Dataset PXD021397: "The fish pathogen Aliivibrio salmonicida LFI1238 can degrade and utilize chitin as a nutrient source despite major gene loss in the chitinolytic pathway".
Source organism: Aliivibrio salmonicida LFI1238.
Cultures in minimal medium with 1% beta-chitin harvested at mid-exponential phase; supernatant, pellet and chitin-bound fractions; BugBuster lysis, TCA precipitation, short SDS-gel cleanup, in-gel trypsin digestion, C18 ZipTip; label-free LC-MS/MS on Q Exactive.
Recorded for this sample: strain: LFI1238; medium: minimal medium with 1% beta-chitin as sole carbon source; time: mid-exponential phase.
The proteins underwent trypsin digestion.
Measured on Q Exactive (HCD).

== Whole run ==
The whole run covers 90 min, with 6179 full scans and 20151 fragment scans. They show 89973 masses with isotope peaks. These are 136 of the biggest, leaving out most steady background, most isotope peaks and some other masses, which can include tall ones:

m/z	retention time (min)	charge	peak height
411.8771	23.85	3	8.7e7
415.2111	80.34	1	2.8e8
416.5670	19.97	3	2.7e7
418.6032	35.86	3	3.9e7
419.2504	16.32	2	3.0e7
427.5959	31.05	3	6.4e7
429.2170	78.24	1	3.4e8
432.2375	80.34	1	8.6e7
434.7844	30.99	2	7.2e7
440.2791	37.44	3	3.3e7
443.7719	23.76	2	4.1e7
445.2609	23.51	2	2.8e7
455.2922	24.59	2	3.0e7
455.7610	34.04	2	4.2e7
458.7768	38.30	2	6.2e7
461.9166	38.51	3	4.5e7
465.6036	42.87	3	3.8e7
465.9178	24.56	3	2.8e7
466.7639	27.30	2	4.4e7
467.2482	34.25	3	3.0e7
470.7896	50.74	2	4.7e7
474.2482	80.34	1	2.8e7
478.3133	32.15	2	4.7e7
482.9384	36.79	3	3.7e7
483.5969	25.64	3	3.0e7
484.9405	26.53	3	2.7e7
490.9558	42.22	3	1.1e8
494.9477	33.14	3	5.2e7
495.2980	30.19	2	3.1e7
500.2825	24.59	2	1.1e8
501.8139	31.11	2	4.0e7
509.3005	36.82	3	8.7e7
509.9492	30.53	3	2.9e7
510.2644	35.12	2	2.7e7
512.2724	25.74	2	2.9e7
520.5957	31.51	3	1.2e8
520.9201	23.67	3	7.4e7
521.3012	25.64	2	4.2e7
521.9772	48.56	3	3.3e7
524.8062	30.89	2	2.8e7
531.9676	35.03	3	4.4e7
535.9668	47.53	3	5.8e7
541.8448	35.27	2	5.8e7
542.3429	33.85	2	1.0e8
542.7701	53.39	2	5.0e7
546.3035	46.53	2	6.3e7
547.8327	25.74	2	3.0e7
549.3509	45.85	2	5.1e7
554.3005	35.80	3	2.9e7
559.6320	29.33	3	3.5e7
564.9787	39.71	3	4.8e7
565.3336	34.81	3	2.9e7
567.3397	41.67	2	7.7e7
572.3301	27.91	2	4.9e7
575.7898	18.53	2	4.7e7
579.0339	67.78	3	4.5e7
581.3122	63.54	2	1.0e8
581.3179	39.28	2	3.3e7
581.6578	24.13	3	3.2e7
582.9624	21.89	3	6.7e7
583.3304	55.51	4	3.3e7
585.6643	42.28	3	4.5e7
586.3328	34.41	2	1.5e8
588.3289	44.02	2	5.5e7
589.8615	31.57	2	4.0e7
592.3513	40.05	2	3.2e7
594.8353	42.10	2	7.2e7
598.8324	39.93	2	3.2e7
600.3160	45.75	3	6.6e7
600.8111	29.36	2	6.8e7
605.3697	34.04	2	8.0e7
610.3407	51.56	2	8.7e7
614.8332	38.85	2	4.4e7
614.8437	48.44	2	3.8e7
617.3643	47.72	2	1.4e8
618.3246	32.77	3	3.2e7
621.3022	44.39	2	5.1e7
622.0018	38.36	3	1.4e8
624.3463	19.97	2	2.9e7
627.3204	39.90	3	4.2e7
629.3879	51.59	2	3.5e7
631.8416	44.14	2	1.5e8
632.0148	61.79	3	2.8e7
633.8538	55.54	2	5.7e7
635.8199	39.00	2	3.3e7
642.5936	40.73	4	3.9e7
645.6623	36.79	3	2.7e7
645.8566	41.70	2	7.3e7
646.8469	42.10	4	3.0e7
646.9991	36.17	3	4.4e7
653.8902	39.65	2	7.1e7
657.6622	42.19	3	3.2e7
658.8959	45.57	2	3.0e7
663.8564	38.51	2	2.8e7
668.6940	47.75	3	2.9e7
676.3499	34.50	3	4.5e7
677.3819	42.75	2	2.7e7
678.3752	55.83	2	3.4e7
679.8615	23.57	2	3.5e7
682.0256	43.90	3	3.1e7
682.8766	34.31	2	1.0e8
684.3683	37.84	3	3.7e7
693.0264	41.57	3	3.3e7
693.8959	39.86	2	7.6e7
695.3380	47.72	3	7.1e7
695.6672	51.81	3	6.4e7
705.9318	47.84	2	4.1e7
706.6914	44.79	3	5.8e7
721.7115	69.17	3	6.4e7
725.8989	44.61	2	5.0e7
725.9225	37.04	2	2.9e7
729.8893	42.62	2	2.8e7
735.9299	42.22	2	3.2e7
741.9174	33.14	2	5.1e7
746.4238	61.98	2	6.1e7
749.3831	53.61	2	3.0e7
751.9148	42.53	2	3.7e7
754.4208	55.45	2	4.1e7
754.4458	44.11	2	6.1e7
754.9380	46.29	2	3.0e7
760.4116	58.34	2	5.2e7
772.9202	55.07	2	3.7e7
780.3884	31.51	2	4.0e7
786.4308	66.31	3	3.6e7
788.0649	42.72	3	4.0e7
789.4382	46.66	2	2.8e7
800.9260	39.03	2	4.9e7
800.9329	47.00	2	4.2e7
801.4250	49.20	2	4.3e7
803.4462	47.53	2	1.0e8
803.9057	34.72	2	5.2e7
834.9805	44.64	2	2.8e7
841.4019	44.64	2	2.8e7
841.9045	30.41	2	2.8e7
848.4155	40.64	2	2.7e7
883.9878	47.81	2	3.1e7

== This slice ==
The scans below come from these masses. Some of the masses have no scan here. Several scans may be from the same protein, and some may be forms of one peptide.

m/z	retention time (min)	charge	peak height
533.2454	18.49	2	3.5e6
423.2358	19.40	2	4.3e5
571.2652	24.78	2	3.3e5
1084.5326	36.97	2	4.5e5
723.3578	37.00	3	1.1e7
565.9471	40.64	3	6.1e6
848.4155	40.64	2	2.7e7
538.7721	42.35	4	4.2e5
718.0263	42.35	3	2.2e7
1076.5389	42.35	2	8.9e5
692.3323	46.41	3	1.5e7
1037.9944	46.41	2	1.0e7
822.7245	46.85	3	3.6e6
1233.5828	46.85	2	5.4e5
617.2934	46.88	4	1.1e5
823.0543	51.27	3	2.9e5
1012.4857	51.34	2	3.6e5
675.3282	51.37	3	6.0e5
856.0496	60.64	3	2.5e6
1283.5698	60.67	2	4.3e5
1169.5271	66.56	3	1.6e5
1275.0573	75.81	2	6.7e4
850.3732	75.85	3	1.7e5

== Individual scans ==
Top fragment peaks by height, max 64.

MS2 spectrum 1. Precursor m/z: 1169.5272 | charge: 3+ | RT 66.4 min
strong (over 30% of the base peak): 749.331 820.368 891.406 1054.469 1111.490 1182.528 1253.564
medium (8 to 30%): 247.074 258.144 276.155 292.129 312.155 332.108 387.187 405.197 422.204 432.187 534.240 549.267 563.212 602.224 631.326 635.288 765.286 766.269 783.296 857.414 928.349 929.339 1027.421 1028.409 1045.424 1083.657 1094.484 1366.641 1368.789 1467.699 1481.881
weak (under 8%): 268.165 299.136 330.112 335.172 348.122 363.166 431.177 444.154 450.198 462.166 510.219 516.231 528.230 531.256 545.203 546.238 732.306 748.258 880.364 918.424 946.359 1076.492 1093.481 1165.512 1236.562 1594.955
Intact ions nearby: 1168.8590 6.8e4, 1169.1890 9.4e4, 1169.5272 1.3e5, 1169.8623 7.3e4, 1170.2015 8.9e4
Best match: DMTNTGYYVSAGYAVSEDLTLAAGYAANTEEEK picked at isotope +2, probability 99%
Assigned peaks:
276.155 y2
405.197 y3
534.240 y4
635.288 y5
749.331 y6
820.368 y7
891.406 y8
1054.469 y9
1111.490 y10
1182.528 y11
1253.564 y12
1366.641 y13
1467.699 y14
247.074 b2
348.122 b3
462.166 b4
563.212 b5
783.296 b7
946.359 b8
1045.424 b9
258.144 y2-H2O
387.187 y3-H2O
516.231 y4-H2O
732.306 y6-NH3
1093.481 y10-H2O
330.112 b3-H2O
444.154 b4-H2O
545.203 b5-H2O
602.224 b6-H2O
765.286 b7-H2O
766.269 b7-NH3
928.349 b8-H2O
929.339 b8-NH3
1027.421 b9-H2O
1028.409 b9-NH3
292.129 internal-AGY
332.108 internal-SED
363.166 internal-AGYA
431.177 internal-VSED
1094.484 y10-H2O M+1

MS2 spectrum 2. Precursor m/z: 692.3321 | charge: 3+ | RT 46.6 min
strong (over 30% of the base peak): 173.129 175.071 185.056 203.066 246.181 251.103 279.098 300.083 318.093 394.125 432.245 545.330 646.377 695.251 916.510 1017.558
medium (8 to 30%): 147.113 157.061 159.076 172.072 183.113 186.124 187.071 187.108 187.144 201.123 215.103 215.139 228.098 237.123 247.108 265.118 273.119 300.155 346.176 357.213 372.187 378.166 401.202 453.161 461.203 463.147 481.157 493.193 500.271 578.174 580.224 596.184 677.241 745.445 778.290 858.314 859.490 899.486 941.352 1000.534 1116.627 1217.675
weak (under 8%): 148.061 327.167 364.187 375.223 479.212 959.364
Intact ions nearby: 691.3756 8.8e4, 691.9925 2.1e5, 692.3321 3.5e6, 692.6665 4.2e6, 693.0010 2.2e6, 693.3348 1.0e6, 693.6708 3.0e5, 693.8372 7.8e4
Best match: DSDYDVYTVTGNVTLGEVK, probability 99%
Assigned peaks:
147.113 y1
246.181 y2
375.223 y3
432.245 y4
545.330 y5
646.377 y6
745.445 y7
859.490 y8
916.510 y9
1017.558 y10
1116.627 y11
1217.675 y12
203.066 b2
318.093 b3
481.157 b4
596.184 b5
695.251 b6
858.314 b7
959.364 b8
357.213 y3-H2O
899.486 y9-NH3
1000.534 y10-NH3
185.056 b2-H2O
300.083 b3-H2O
463.147 b4-H2O
578.174 b5-H2O
677.241 b6-H2O
941.352 b8-H2O
175.071 a2
453.161 a4
159.076 internal-TG
172.072 internal-GN
173.129 internal-TV-CO
183.113 internal-TV-H2O
187.071 internal-GE
187.108 internal-DV-CO
187.144 internal-TL-CO
201.123 internal-TV
215.103 internal-DV
215.139 internal-TL
237.123 internal-YT-CO
247.108 internal-YT-H2O
251.103 internal-DY-CO
265.118 internal-YT
273.119 internal-TGN
279.098 internal-DY
300.155 internal-LGE
346.176 internal-VYT-H2O
364.187 internal-VYT
372.187 internal-VTGN
378.166 internal-YDV
394.125 internal-DYD
401.202 internal-TLGE
479.212 internal-DVYT
493.193 internal-DYDV

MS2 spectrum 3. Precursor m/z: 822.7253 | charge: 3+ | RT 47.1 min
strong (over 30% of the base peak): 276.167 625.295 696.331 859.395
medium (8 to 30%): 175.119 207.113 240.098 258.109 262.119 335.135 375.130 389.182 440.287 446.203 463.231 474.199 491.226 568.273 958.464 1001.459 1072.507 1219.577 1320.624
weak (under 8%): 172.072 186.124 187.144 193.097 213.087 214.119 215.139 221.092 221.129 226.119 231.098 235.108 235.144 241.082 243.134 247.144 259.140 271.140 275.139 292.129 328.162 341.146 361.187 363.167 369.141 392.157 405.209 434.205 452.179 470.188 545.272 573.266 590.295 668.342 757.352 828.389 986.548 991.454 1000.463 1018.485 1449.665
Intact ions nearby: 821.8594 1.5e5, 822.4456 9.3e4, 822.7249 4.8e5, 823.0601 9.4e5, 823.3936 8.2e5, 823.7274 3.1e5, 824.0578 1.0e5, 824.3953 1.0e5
Best match: GVNGYVGIEQETFNVYAGYETR, probability 99%
Assigned peaks:
175.119 y1
276.167 y2
405.209 y3
568.273 y4
625.295 y5
696.331 y6
859.395 y7
958.464 y8
1072.507 y9
1219.577 y10
1320.624 y11
1449.665 y12
271.140 b3
328.162 b4
491.226 b5
590.295 b6
259.140 y2-NH3
474.199 b5-NH3
573.266 b6-NH3
463.231 a5
172.072 internal-NG
186.124 internal-VN-CO
193.097 internal-GY-CO
207.113 internal-YA-CO
213.087 internal-ET-H2O
214.119 internal-VN
215.139 internal-IE-CO
221.092 internal-GY
231.098 internal-ET
235.108 internal-YA
240.098 internal-EQ-H2O
243.134 internal-IE
258.109 internal-EQ
262.119 internal-FN
292.129 internal-YAG
335.135 internal-NGY
361.187 internal-FNV
363.167 internal-TFN
434.205 internal-VNGY

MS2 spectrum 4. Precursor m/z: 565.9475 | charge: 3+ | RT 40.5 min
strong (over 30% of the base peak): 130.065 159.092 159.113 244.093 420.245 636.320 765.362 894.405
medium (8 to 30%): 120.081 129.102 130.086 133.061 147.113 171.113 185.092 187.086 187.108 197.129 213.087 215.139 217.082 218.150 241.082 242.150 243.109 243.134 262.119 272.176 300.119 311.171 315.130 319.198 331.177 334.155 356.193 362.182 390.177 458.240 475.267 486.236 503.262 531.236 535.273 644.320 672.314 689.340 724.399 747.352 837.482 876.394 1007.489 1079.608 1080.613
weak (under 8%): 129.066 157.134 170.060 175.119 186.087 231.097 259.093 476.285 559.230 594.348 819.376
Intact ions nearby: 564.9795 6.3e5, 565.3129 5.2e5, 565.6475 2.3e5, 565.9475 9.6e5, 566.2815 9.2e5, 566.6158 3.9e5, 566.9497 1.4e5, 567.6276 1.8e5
Best match: LGANFWIEETDTTAK, probability 99%
Assigned peaks:
147.113 y1
218.150 y2
319.198 y3
420.245 y4
535.273 y5
636.320 y6
765.362 y7
894.405 y8
1007.489 y9
171.113 b2
242.150 b3
356.193 b4
503.262 b5
689.340 b6
129.102 y1-H2O
130.086 y1-NH3
747.352 y7-H2O
876.394 y8-H2O
486.236 b5-NH3
672.314 b6-NH3
475.267 a5
129.066 internal-GA
186.087 internal-AN
213.087 internal-ET-H2O
215.139 internal-IE-CO
217.082 internal-TD
231.097 internal-ET
241.082 internal-EE-H2O
243.109 internal-GAN
243.134 internal-IE
259.093 internal-EE
262.119 internal-NF
334.155 internal-FW
390.177 internal-GANF
120.081 imm. F
159.092 imm. W
Looks chimeric with: SVDQALEILTFSNKK/3 at m/z 564.98, with b2 187.108, y4 476.285, y6 724.399, y7 837.482, y9 1079.608

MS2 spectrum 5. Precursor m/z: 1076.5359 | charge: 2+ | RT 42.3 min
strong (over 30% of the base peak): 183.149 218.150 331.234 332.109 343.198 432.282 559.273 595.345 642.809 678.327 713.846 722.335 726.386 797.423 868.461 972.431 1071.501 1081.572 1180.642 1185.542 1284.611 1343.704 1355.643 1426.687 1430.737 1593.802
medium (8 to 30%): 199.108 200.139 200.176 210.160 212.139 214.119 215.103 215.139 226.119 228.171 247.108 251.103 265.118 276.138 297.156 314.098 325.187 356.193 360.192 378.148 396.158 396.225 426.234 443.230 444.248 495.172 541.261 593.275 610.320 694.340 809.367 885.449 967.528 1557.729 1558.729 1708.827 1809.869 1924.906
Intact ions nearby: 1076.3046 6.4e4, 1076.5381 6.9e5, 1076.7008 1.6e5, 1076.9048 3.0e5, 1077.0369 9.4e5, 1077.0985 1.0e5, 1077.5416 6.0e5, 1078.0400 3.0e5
Best match: KVDTDYSYVNVAAMYTLAK, probability 99%
Assigned peaks:
218.150 y2
331.234 y3
432.282 y4
595.345 y5
726.386 y6
797.423 y7
868.461 y8
967.528 y9
1081.572 y10
1180.642 y11
1343.704 y12
1430.737 y13
1593.802 y14
1708.827 y15
1809.869 y16
1924.906 y17
228.171 b2
343.198 b3
444.248 b4
559.273 b5
722.335 b6
809.367 b7
972.431 b8
1071.501 b9
1185.542 b10
593.275 b10²⁺
1284.611 b11
642.809 b11²⁺
1355.643 b12
678.327 b12²⁺
1426.687 b13
713.846 b13²⁺
1557.729 b14
200.139 y2-H2O
210.160 b2-H2O
325.187 b3-H2O
426.234 b4-H2O
541.261 b5-H2O
200.176 a2
694.340 a6
214.119 internal-VN
215.103 internal-VD
215.139 internal-TL
247.108 internal-YT-H2O
251.103 internal-YS
265.118 internal-YT
314.098 internal-DTD-H2O
332.109 internal-DTD
356.193 internal-NVAA
378.148 internal-MYT-H2O
396.158 internal-MYT
495.172 internal-DTDY
1558.729 b14 M+1

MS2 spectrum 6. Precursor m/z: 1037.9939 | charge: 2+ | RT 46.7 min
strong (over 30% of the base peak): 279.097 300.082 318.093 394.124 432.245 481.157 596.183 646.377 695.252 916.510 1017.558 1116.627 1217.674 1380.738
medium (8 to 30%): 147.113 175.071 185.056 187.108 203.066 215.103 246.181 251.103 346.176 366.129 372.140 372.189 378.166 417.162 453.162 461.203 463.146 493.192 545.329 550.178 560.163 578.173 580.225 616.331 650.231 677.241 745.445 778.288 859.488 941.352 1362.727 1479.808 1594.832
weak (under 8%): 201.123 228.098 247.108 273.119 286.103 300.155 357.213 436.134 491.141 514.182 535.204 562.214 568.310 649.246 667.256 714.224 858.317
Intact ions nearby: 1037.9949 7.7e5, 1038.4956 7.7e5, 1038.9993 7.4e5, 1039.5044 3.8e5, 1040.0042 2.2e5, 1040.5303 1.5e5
Same neutral mass as scan 2, in a different charge state and at about the same time. Recurring here: that scan's y5, y6, y7, y8, y9, y10, y11 and y12.
Best match: DSDYDVYTVTGNVTLGEVK, probability 99%
Assigned peaks:
147.113 y1
246.181 y2
432.245 y4
545.329 y5
646.377 y6
745.445 y7
859.488 y8
916.510 y9
1017.558 y10
1116.627 y11
1217.674 y12
1380.738 y13
1479.808 y14
1594.832 y15
203.066 b2
318.093 b3
481.157 b4
596.183 b5
695.252 b6
858.317 b7
357.213 y3-H2O
1362.727 y13-H2O
185.056 b2-H2O
300.082 b3-H2O
463.146 b4-H2O
578.173 b5-H2O
677.241 b6-H2O
941.352 b8-H2O
175.071 a2
453.162 a4
667.256 a6
187.108 internal-DV-CO
201.123 internal-TV
215.103 internal-DV
251.103 internal-DY-CO
273.119 internal-TGN
279.097 internal-DY
300.155 internal-LGE
366.129 internal-SDY
372.189 internal-VTGN
378.166 internal-YDV
394.124 internal-DYD
493.192 internal-DYDV

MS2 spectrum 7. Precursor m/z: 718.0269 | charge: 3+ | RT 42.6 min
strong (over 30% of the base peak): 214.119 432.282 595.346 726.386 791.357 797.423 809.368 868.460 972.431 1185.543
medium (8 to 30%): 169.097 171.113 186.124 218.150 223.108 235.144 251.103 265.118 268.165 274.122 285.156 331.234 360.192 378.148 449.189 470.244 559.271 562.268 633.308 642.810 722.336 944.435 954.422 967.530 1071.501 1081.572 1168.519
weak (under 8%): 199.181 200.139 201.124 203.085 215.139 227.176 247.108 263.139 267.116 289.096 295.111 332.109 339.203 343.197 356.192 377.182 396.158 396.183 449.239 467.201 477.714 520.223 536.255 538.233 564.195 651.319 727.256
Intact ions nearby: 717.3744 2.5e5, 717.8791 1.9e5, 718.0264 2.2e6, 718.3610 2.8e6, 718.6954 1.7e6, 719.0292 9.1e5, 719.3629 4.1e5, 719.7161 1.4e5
Same neutral mass as scan 5, in a different charge state and at about the same time. Shared peaks include scan 5's y3, y4, y5, y6, y7, y8, y9 and y10.
Best match: KVDTDYSYVNVAAMYTLAK, probability 99%
Assigned peaks:
218.150 y2
331.234 y3
432.282 y4
595.346 y5
726.386 y6
797.423 y7
868.460 y8
967.530 y9
1081.572 y10
343.197 b3
559.271 b5
722.336 b6
809.368 b7
972.431 b8
1071.501 b9
536.255 b9²⁺
1185.543 b10
642.810 b11²⁺
200.139 y2-H2O
201.124 y2-NH3
791.357 b7-H2O
396.183 b7-H2O²⁺
954.422 b8-H2O
477.714 b8-H2O²⁺
1168.519 b10-NH3
944.435 a8
171.113 internal-VA
186.124 internal-VN-CO
203.085 internal-AM
214.119 internal-VN
215.139 internal-TL
223.108 internal-YS-CO
235.144 internal-YV-CO
247.108 internal-YT-H2O
251.103 internal-YS
263.139 internal-YV
265.118 internal-YT
267.116 internal-MY-CO
274.122 internal-AAM
285.156 internal-NVA
295.111 internal-MY
332.109 internal-DTD
356.192 internal-NVAA
377.182 internal-YVN
378.148 internal-MYT-H2O
396.158 internal-MYT
449.239 internal-YTLA

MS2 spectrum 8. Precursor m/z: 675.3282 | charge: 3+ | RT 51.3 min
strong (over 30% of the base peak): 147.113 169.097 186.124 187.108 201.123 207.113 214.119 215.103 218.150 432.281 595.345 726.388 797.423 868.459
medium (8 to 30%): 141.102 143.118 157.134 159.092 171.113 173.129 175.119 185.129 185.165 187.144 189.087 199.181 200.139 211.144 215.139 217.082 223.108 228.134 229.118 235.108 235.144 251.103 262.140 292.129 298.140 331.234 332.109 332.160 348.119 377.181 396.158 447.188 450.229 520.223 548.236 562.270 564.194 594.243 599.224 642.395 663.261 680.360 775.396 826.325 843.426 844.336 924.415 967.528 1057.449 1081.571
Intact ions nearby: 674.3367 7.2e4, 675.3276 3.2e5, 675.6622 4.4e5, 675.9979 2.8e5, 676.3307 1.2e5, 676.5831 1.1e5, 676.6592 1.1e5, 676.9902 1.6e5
Relative to scan 5, the neutral mass is about 128.09 Da lighter. Recurring here: that scan's y3, y4, y5, y6, y7, y8, y9 and y10. Moved by the same mass: scan 5's b3 to 215.103 (b2 here), b6 to 594.243 (b5 here), b8 to 844.336 (b7 here), b10 to 1057.449 (b9 here).
Best match: VDTDYSYVNVAAMYTLAK, probability 99%
Assigned peaks:
147.113 y1
218.150 y2
331.234 y3
432.281 y4
595.345 y5
726.388 y6
797.423 y7
868.459 y8
967.528 y9
1081.571 y10
215.103 b2
594.243 b5
844.336 b7
1057.449 b9
200.139 y2-H2O
201.123 y2-NH3
298.140 b3-H2O
663.261 b6-H2O
826.325 b7-H2O
187.108 a2
143.118 internal-VA-CO
157.134 internal-LA-CO
171.113 internal-VA
185.129 internal-LA
186.124 internal-VN-CO
187.144 internal-TL-CO
189.087 internal-DT-CO
214.119 internal-VN
215.139 internal-TL
217.082 internal-DT
223.108 internal-YS-CO
251.103 internal-YS
332.109 internal-DTD
377.181 internal-YVN
396.158 internal-MYT

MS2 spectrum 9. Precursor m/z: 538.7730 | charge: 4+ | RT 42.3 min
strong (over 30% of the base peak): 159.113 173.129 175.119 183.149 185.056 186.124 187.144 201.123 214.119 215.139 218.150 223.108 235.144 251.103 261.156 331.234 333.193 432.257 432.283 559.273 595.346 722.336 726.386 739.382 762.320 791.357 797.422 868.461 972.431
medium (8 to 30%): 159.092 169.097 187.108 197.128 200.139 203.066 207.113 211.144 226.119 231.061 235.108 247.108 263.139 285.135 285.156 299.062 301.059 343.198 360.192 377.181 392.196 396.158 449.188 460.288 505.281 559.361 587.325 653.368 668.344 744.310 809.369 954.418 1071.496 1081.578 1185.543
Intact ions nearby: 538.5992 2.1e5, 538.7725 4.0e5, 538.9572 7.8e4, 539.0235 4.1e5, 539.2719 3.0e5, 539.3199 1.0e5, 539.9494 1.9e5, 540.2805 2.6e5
Same neutral mass as scan 7, at another charge and at about the same time. Shared peaks include that scan's y2, y3, y4, y5, y6, y7, y8 and y10.
Best match: KVDTDYSYVNVAAMYTLAK, probability 99%
Assigned peaks:
218.150 y2
331.234 y3
432.283 y4
595.346 y5
726.386 y6
797.422 y7
868.461 y8
1081.578 y10
343.198 b3
559.273 b5
722.336 b6
809.369 b7
972.431 b8
1071.496 b9
1185.543 b10
200.139 y2-H2O
201.123 y2-NH3
211.144 b2-NH3
791.357 b7-H2O
954.418 b8-H2O
285.156 internal-NVA
377.181 internal-YVN
396.158 internal-MYT

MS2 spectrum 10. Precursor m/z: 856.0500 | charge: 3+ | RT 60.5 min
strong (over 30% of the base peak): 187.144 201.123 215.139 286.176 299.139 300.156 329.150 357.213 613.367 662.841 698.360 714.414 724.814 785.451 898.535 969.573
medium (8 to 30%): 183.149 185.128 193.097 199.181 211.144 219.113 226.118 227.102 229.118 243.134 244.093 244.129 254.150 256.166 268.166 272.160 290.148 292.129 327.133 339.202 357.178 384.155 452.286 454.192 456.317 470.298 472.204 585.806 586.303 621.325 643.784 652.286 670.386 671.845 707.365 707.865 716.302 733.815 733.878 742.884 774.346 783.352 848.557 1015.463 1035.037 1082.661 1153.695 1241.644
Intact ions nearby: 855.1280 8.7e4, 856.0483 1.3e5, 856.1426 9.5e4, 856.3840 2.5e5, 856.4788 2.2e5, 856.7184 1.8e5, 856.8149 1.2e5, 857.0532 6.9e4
Best match: QDLDAGTKDEETYVFAAGYYYF, probability 90%
Assigned peaks:
329.150 y2
244.093 b2
357.178 b3
472.204 b4
652.286 b12²⁺
733.815 b13²⁺
783.352 b14²⁺
454.192 b4-H2O
724.814 b13-H2O²⁺
774.346 b14-H2O²⁺
Looks chimeric with: TIAAIEAGDKEAATAALAIATPLLDR/3 at m/z 856.14, with b2 215.139, b3 286.176, y2 290.148, b4 357.213, b5 470.298, y5 613.367, y6 714.414, y7 785.451, y8 898.535, y9 969.573, y10 1082.661, y11 1153.695, b13 1241.644

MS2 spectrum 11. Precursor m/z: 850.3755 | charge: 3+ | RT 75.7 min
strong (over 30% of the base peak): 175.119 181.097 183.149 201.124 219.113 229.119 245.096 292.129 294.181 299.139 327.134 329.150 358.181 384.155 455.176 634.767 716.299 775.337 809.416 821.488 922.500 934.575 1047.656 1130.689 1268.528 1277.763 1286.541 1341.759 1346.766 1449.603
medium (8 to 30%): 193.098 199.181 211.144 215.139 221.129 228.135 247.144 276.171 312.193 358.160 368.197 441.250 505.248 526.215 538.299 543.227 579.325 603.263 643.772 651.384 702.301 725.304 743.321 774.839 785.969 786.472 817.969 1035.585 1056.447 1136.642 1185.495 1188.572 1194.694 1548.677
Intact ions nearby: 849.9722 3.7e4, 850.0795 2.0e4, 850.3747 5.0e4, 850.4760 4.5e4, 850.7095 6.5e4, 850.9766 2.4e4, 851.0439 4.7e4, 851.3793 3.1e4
Compared with scan 10, the neutral mass is about 17.02 Da lighter. Recurring here: that scan's y2. Moved by the same mass, divided by the ion's charge: scan 10's b4 to 455.176, b12²⁺ to 643.772, b13²⁺ to 725.304, b14²⁺ to 774.839.
Best match: (pyro)-QDLDAGTKDEETYVFAAGYYYF, probability 90%
Assigned peaks:
329.150 y2
455.176 b4
526.215 b5
1056.447 b10
1185.495 b11
1286.541 b12
643.772 b12²⁺
1449.603 b13
725.304 b13²⁺
1548.677 b14
774.839 b14²⁺
1268.528 b12-H2O
634.767 b12-H2O²⁺
716.299 b13-H2O²⁺
292.129 internal-AGY
384.155 internal-GYY
775.337 b14²⁺ M+1
Looks chimeric with: M(ox)PLFM(ox)LLGLLSYLR/2 at m/z 849.97, with y1 175.119, b2 245.096, b3 358.181, b4 505.248, y4 538.299, y5 651.384, y7 821.488, y8 934.575, y9 1047.656, y10 1194.694, y11 1341.759

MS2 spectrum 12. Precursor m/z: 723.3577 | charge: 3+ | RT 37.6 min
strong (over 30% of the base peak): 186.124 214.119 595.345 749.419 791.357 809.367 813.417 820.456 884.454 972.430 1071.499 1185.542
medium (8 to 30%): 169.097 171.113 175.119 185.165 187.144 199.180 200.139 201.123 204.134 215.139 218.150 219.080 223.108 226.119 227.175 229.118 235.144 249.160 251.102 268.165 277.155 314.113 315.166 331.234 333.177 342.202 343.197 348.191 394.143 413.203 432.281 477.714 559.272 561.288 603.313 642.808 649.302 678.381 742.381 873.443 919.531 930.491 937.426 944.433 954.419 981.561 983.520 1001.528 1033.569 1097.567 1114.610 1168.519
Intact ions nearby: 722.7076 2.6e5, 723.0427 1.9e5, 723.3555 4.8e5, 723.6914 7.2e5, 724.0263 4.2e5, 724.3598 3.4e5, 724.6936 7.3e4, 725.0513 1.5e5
Relative to scan 9, this peptide measures about 15.99 Da heavier. Recurring here: that scan's b7, b8, b9, b10, y2, y3, y4 and y5. Moved by the same mass: that scan's y6 to 742.381, y7 to 813.417, y8 to 884.454, y10 to 1097.567.
Best match: KVDTDYSYVNVAAM(ox)YTLAK, probability 99%
Assigned peaks:
218.150 y2
331.234 y3
432.281 y4
595.345 y5
742.381 y6
813.417 y7
884.454 y8
983.520 y9
1097.567 y10
343.197 b3
559.272 b5
809.367 b7
972.430 b8
1071.499 b9
1185.542 b10
642.808 b11²⁺
200.139 y2-H2O
201.123 y2-NH3
678.381 y6-CH4SO
749.419 y7-CH4SO
820.456 y8-CH4SO
919.531 y9-CH4SO
1033.569 y10-CH4SO
791.357 b7-H2O
954.419 b8-H2O
477.714 b8-H2O²⁺
1168.519 b10-NH3
944.433 a8
171.113 internal-VA
186.124 internal-VN-CO
187.144 internal-TL-CO
214.119 internal-VN
215.139 internal-TL
219.080 internal-AM(ox)
223.108 internal-YS-CO
251.102 internal-YS

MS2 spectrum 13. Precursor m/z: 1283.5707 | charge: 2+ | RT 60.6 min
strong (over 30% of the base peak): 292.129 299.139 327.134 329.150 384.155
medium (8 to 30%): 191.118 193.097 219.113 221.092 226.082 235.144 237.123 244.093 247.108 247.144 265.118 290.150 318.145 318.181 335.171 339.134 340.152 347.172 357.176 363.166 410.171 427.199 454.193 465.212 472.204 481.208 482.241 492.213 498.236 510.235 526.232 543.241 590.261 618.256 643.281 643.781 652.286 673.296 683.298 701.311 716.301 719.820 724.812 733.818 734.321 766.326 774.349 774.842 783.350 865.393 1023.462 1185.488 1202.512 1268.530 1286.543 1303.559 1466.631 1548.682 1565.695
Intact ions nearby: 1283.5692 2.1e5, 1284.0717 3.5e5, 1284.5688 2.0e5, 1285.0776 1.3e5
The same neutral mass as scan 10, in a different charge state and at about the same time. The peaks in common include scan 10's b2, b3, b4, b12²⁺, b13²⁺ and y2.
Best match: QDLDAGTKDEETYVFAAGYYYF, probability 99%
Assigned peaks:
329.150 y2
492.213 y3
244.093 b2
357.176 b3
472.204 b4
543.241 b5
701.311 b7
1202.512 b11
1303.559 b12
652.286 b12²⁺
1466.631 b13
733.818 b13²⁺
1565.695 b14
226.082 b2-H2O
340.152 b3-NH3
454.193 b4-H2O
683.298 b7-H2O
1185.488 b11-NH3
1286.543 b12-NH3
643.281 b12-H2O²⁺
724.812 b13-H2O²⁺
1548.682 b14-NH3
774.349 b14-H2O²⁺
774.842 b14-NH3²⁺
290.150 internal-FAA
292.129 internal-AGY
318.181 internal-VFA
347.172 internal-FAAG
363.166 internal-AAGY
384.155 internal-GYY
643.781 b12-H2O²⁺ M+1
734.321 b13²⁺ M+1

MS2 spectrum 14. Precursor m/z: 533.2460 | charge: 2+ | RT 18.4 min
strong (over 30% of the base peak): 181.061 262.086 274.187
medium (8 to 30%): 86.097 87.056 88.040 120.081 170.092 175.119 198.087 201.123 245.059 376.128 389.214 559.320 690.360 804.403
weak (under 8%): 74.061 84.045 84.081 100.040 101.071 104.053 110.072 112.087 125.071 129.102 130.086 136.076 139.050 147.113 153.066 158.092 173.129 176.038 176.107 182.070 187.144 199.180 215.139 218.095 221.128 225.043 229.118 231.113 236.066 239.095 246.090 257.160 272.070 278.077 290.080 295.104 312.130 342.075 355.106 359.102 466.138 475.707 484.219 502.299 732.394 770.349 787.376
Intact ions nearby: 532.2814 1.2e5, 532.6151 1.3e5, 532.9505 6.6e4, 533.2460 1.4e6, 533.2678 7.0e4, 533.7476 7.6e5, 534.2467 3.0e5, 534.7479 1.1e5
Best match: NM(ox)NMGIDVR, probability 99%
Assigned peaks:
175.119 y1
274.187 y2
389.214 y3
502.299 y4
559.320 y5
690.360 y6
804.403 y7
262.086 b2
376.128 b3
158.092 y1-NH3
257.160 y2-NH3
787.376 y7-NH3
198.087 b2-CH4SO
245.059 b2-NH3
312.130 b3-CH4SO
359.102 b3-NH3
87.056 a1
201.123 internal-ID-CO
218.095 internal-NM-CO
229.118 internal-ID
246.090 internal-NM
86.097 imm. L/I
88.040 imm. D
104.053 imm. M
112.087 imm. R-NH3

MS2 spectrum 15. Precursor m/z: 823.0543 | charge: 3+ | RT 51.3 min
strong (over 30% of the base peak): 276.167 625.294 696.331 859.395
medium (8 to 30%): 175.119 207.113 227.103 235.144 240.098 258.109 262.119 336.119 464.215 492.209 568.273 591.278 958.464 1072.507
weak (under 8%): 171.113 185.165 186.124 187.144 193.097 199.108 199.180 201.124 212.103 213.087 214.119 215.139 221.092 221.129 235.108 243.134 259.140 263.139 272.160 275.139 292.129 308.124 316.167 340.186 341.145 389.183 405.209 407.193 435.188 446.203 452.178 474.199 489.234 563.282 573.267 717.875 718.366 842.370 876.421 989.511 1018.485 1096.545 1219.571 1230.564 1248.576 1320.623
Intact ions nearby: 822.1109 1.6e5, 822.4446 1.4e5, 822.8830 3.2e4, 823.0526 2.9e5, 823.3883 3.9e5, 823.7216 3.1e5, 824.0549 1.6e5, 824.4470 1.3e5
Relative to scan 3, this peptide measures about 0.99 Da heavier. Shared peaks include scan 3's y4, y5, y6, y7, y8, y9, y10 and y11. Shifted by that mass: scan 3's b5 to 492.209, b6 to 591.278.
Best match: GVN(deam)GYVGIEQETFNVYAGYETR, probability 90%
Assigned peaks:
175.119 y1
276.167 y2
405.209 y3
568.273 y4
625.294 y5
696.331 y6
859.395 y7
958.464 y8
1072.507 y9
1219.571 y10
1320.623 y11
492.209 b5
591.278 b6
1018.485 b10
1248.576 b12
259.140 y2-NH3
842.370 y7-NH3
474.199 b5-H2O
573.267 b6-H2O
1230.564 b12-H2O
464.215 a5
563.282 a6
171.113 internal-GI
186.124 internal-NV-CO
193.097 internal-GY-CO
207.113 internal-YA-CO
214.119 internal-NV
215.139 internal-IE-CO
221.092 internal-GY
235.108 internal-YA
235.144 internal-YV-CO
240.098 internal-EQ-H2O
243.134 internal-IE
258.109 internal-EQ
262.119 internal-FN
263.139 internal-YV
292.129 internal-YAG
336.119 internal-N(deam)GY
435.188 internal-VN(deam)GY

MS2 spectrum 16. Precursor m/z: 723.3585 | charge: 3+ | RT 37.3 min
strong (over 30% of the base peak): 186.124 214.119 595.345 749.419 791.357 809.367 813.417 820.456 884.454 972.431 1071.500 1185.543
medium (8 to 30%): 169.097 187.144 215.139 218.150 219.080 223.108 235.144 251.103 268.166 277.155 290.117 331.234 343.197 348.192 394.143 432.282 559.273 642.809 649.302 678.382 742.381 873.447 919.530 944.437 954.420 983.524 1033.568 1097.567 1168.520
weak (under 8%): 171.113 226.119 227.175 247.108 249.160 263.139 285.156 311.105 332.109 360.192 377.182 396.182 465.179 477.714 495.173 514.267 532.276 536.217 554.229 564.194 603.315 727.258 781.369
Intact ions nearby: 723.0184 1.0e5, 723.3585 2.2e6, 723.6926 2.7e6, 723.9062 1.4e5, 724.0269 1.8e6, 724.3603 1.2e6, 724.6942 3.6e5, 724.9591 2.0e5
The same precursor as scan 12 and at about the same time. Recurring here: that scan's y3, y4, y5, y6, y7, y8, y9 and y10.
Best match: KVDTDYSYVNVAAM(ox)YTLAK, probability 99%
Assigned peaks:
218.150 y2
331.234 y3
432.282 y4
595.345 y5
742.381 y6
813.417 y7
884.454 y8
983.524 y9
1097.567 y10
343.197 b3
559.273 b5
809.367 b7
972.431 b8
1071.500 b9
1185.543 b10
642.809 b11²⁺
678.382 y6-CH4SO
749.419 y7-CH4SO
820.456 y8-CH4SO
919.530 y9-CH4SO
1033.568 y10-CH4SO
791.357 b7-H2O
396.182 b7-H2O²⁺
954.420 b8-H2O
477.714 b8-H2O²⁺
1168.520 b10-NH3
781.369 a7
944.437 a8
171.113 internal-VA
186.124 internal-VN-CO
187.144 internal-TL-CO
214.119 internal-VN
215.139 internal-TL
219.080 internal-AM(ox)
223.108 internal-YS-CO
235.144 internal-YV-CO
251.103 internal-YS
263.139 internal-YV
285.156 internal-NVA
290.117 internal-AAM(ox)
311.105 internal-M(ox)Y
332.109 internal-DTD
377.182 internal-YVN
495.173 internal-DTDY

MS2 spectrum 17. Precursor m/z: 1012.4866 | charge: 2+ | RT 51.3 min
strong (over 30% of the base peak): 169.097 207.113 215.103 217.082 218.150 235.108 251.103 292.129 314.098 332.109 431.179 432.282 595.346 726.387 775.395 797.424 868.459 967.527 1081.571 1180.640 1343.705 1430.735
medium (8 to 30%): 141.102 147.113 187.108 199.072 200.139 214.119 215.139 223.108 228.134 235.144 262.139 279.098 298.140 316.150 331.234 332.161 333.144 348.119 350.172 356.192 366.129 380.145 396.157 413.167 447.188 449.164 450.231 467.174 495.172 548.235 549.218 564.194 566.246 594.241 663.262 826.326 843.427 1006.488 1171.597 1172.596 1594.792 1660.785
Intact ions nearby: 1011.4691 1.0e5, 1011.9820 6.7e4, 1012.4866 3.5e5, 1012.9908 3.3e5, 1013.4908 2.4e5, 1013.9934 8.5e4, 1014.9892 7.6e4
The same neutral mass as scan 8, at another charge and at about the same time. Recurring here: that scan's y3, y4, y5, y6, y7, y8, y9 and y10.
Best match: VDTDYSYVNVAAMYTLAK, probability 99%
Assigned peaks:
147.113 y1
218.150 y2
331.234 y3
432.282 y4
595.346 y5
726.387 y6
797.424 y7
868.459 y8
967.527 y9
1081.571 y10
1180.640 y11
1343.705 y12
1430.735 y13
215.103 b2
316.150 b3
431.179 b4
594.241 b5
200.139 y2-H2O
298.140 b3-H2O
413.167 b4-H2O
663.262 b6-H2O
826.326 b7-H2O
187.108 a2
566.246 a5
199.072 internal-DT-H2O
214.119 internal-VN
215.139 internal-TL
217.082 internal-DT
223.108 internal-YS-CO
251.103 internal-YS
279.098 internal-DY
314.098 internal-DTD-H2O
332.109 internal-DTD
332.161 internal-SYV-H2O
348.119 internal-DYS-H2O
350.172 internal-SYV
356.192 internal-NVAA
366.129 internal-DYS
380.145 internal-TDY
396.157 internal-MYT
467.174 internal-TDYS
495.172 internal-DTDY

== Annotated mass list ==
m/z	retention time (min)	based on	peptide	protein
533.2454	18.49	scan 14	NM(ox)NMGIDVR	Outer membrane protein (B6EJ86)
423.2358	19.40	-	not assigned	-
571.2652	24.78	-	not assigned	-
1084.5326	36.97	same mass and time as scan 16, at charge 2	KVDTDYSYVNVAAM(ox)YTLAK	Outer membrane protein (B6EJ86)
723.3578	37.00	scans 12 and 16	KVDTDYSYVNVAAM(ox)YTLAK	Outer membrane protein (B6EJ86)
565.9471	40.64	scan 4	LGANFWIEETDTTAK	Outer membrane protein (B6EJ86)
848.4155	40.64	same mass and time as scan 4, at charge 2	LGANFWIEETDTTAK	Outer membrane protein (B6EJ86)
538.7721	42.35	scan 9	KVDTDYSYVNVAAMYTLAK	Outer membrane protein (B6EJ86)
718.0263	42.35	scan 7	KVDTDYSYVNVAAMYTLAK	Outer membrane protein (B6EJ86)
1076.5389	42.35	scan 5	KVDTDYSYVNVAAMYTLAK	Outer membrane protein (B6EJ86)
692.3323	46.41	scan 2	DSDYDVYTVTGNVTLGEVK	Outer membrane protein (B6EJ86)
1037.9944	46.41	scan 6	DSDYDVYTVTGNVTLGEVK	Outer membrane protein (B6EJ86)
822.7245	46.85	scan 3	GVNGYVGIEQETFNVYAGYETR	Outer membrane protein (B6EJ86)
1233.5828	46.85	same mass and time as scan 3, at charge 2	GVNGYVGIEQETFNVYAGYETR	Outer membrane protein (B6EJ86)
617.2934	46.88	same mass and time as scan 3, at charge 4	GVNGYVGIEQETFNVYAGYETR	Outer membrane protein (B6EJ86)
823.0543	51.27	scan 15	GVN(deam)GYVGIEQETFNVYAGYETR	Outer membrane protein (B6EJ86)
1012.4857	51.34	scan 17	VDTDYSYVNVAAMYTLAK	Outer membrane protein (B6EJ86)
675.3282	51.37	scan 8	VDTDYSYVNVAAMYTLAK	Outer membrane protein (B6EJ86)
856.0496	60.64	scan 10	QDLDAGTKDEETYVFAAGYYYF	Outer membrane protein (B6EJ86)
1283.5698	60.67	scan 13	QDLDAGTKDEETYVFAAGYYYF	Outer membrane protein (B6EJ86)
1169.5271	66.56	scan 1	DMTNTGYYVSAGYAVSEDLTLAAGYAANTEEEK picked at isotope +2	Outer membrane protein (B6EJ86)
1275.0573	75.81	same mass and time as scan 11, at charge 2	(pyro)-QDLDAGTKDEETYVFAAGYYYF	Outer membrane protein (B6EJ86)
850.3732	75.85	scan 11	(pyro)-QDLDAGTKDEETYVFAAGYYYF	Outer membrane protein (B6EJ86)

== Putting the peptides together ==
- Scans 1, 2, 3, 4, 5, 6, 7, 8, 9, 10, 11, 12, 13, 14, 15, 16 and 17: 8 peptides of Outer membrane protein (VSAL_I1132, B6EJ86). These scans cover residues 194-332 of its 332 residues.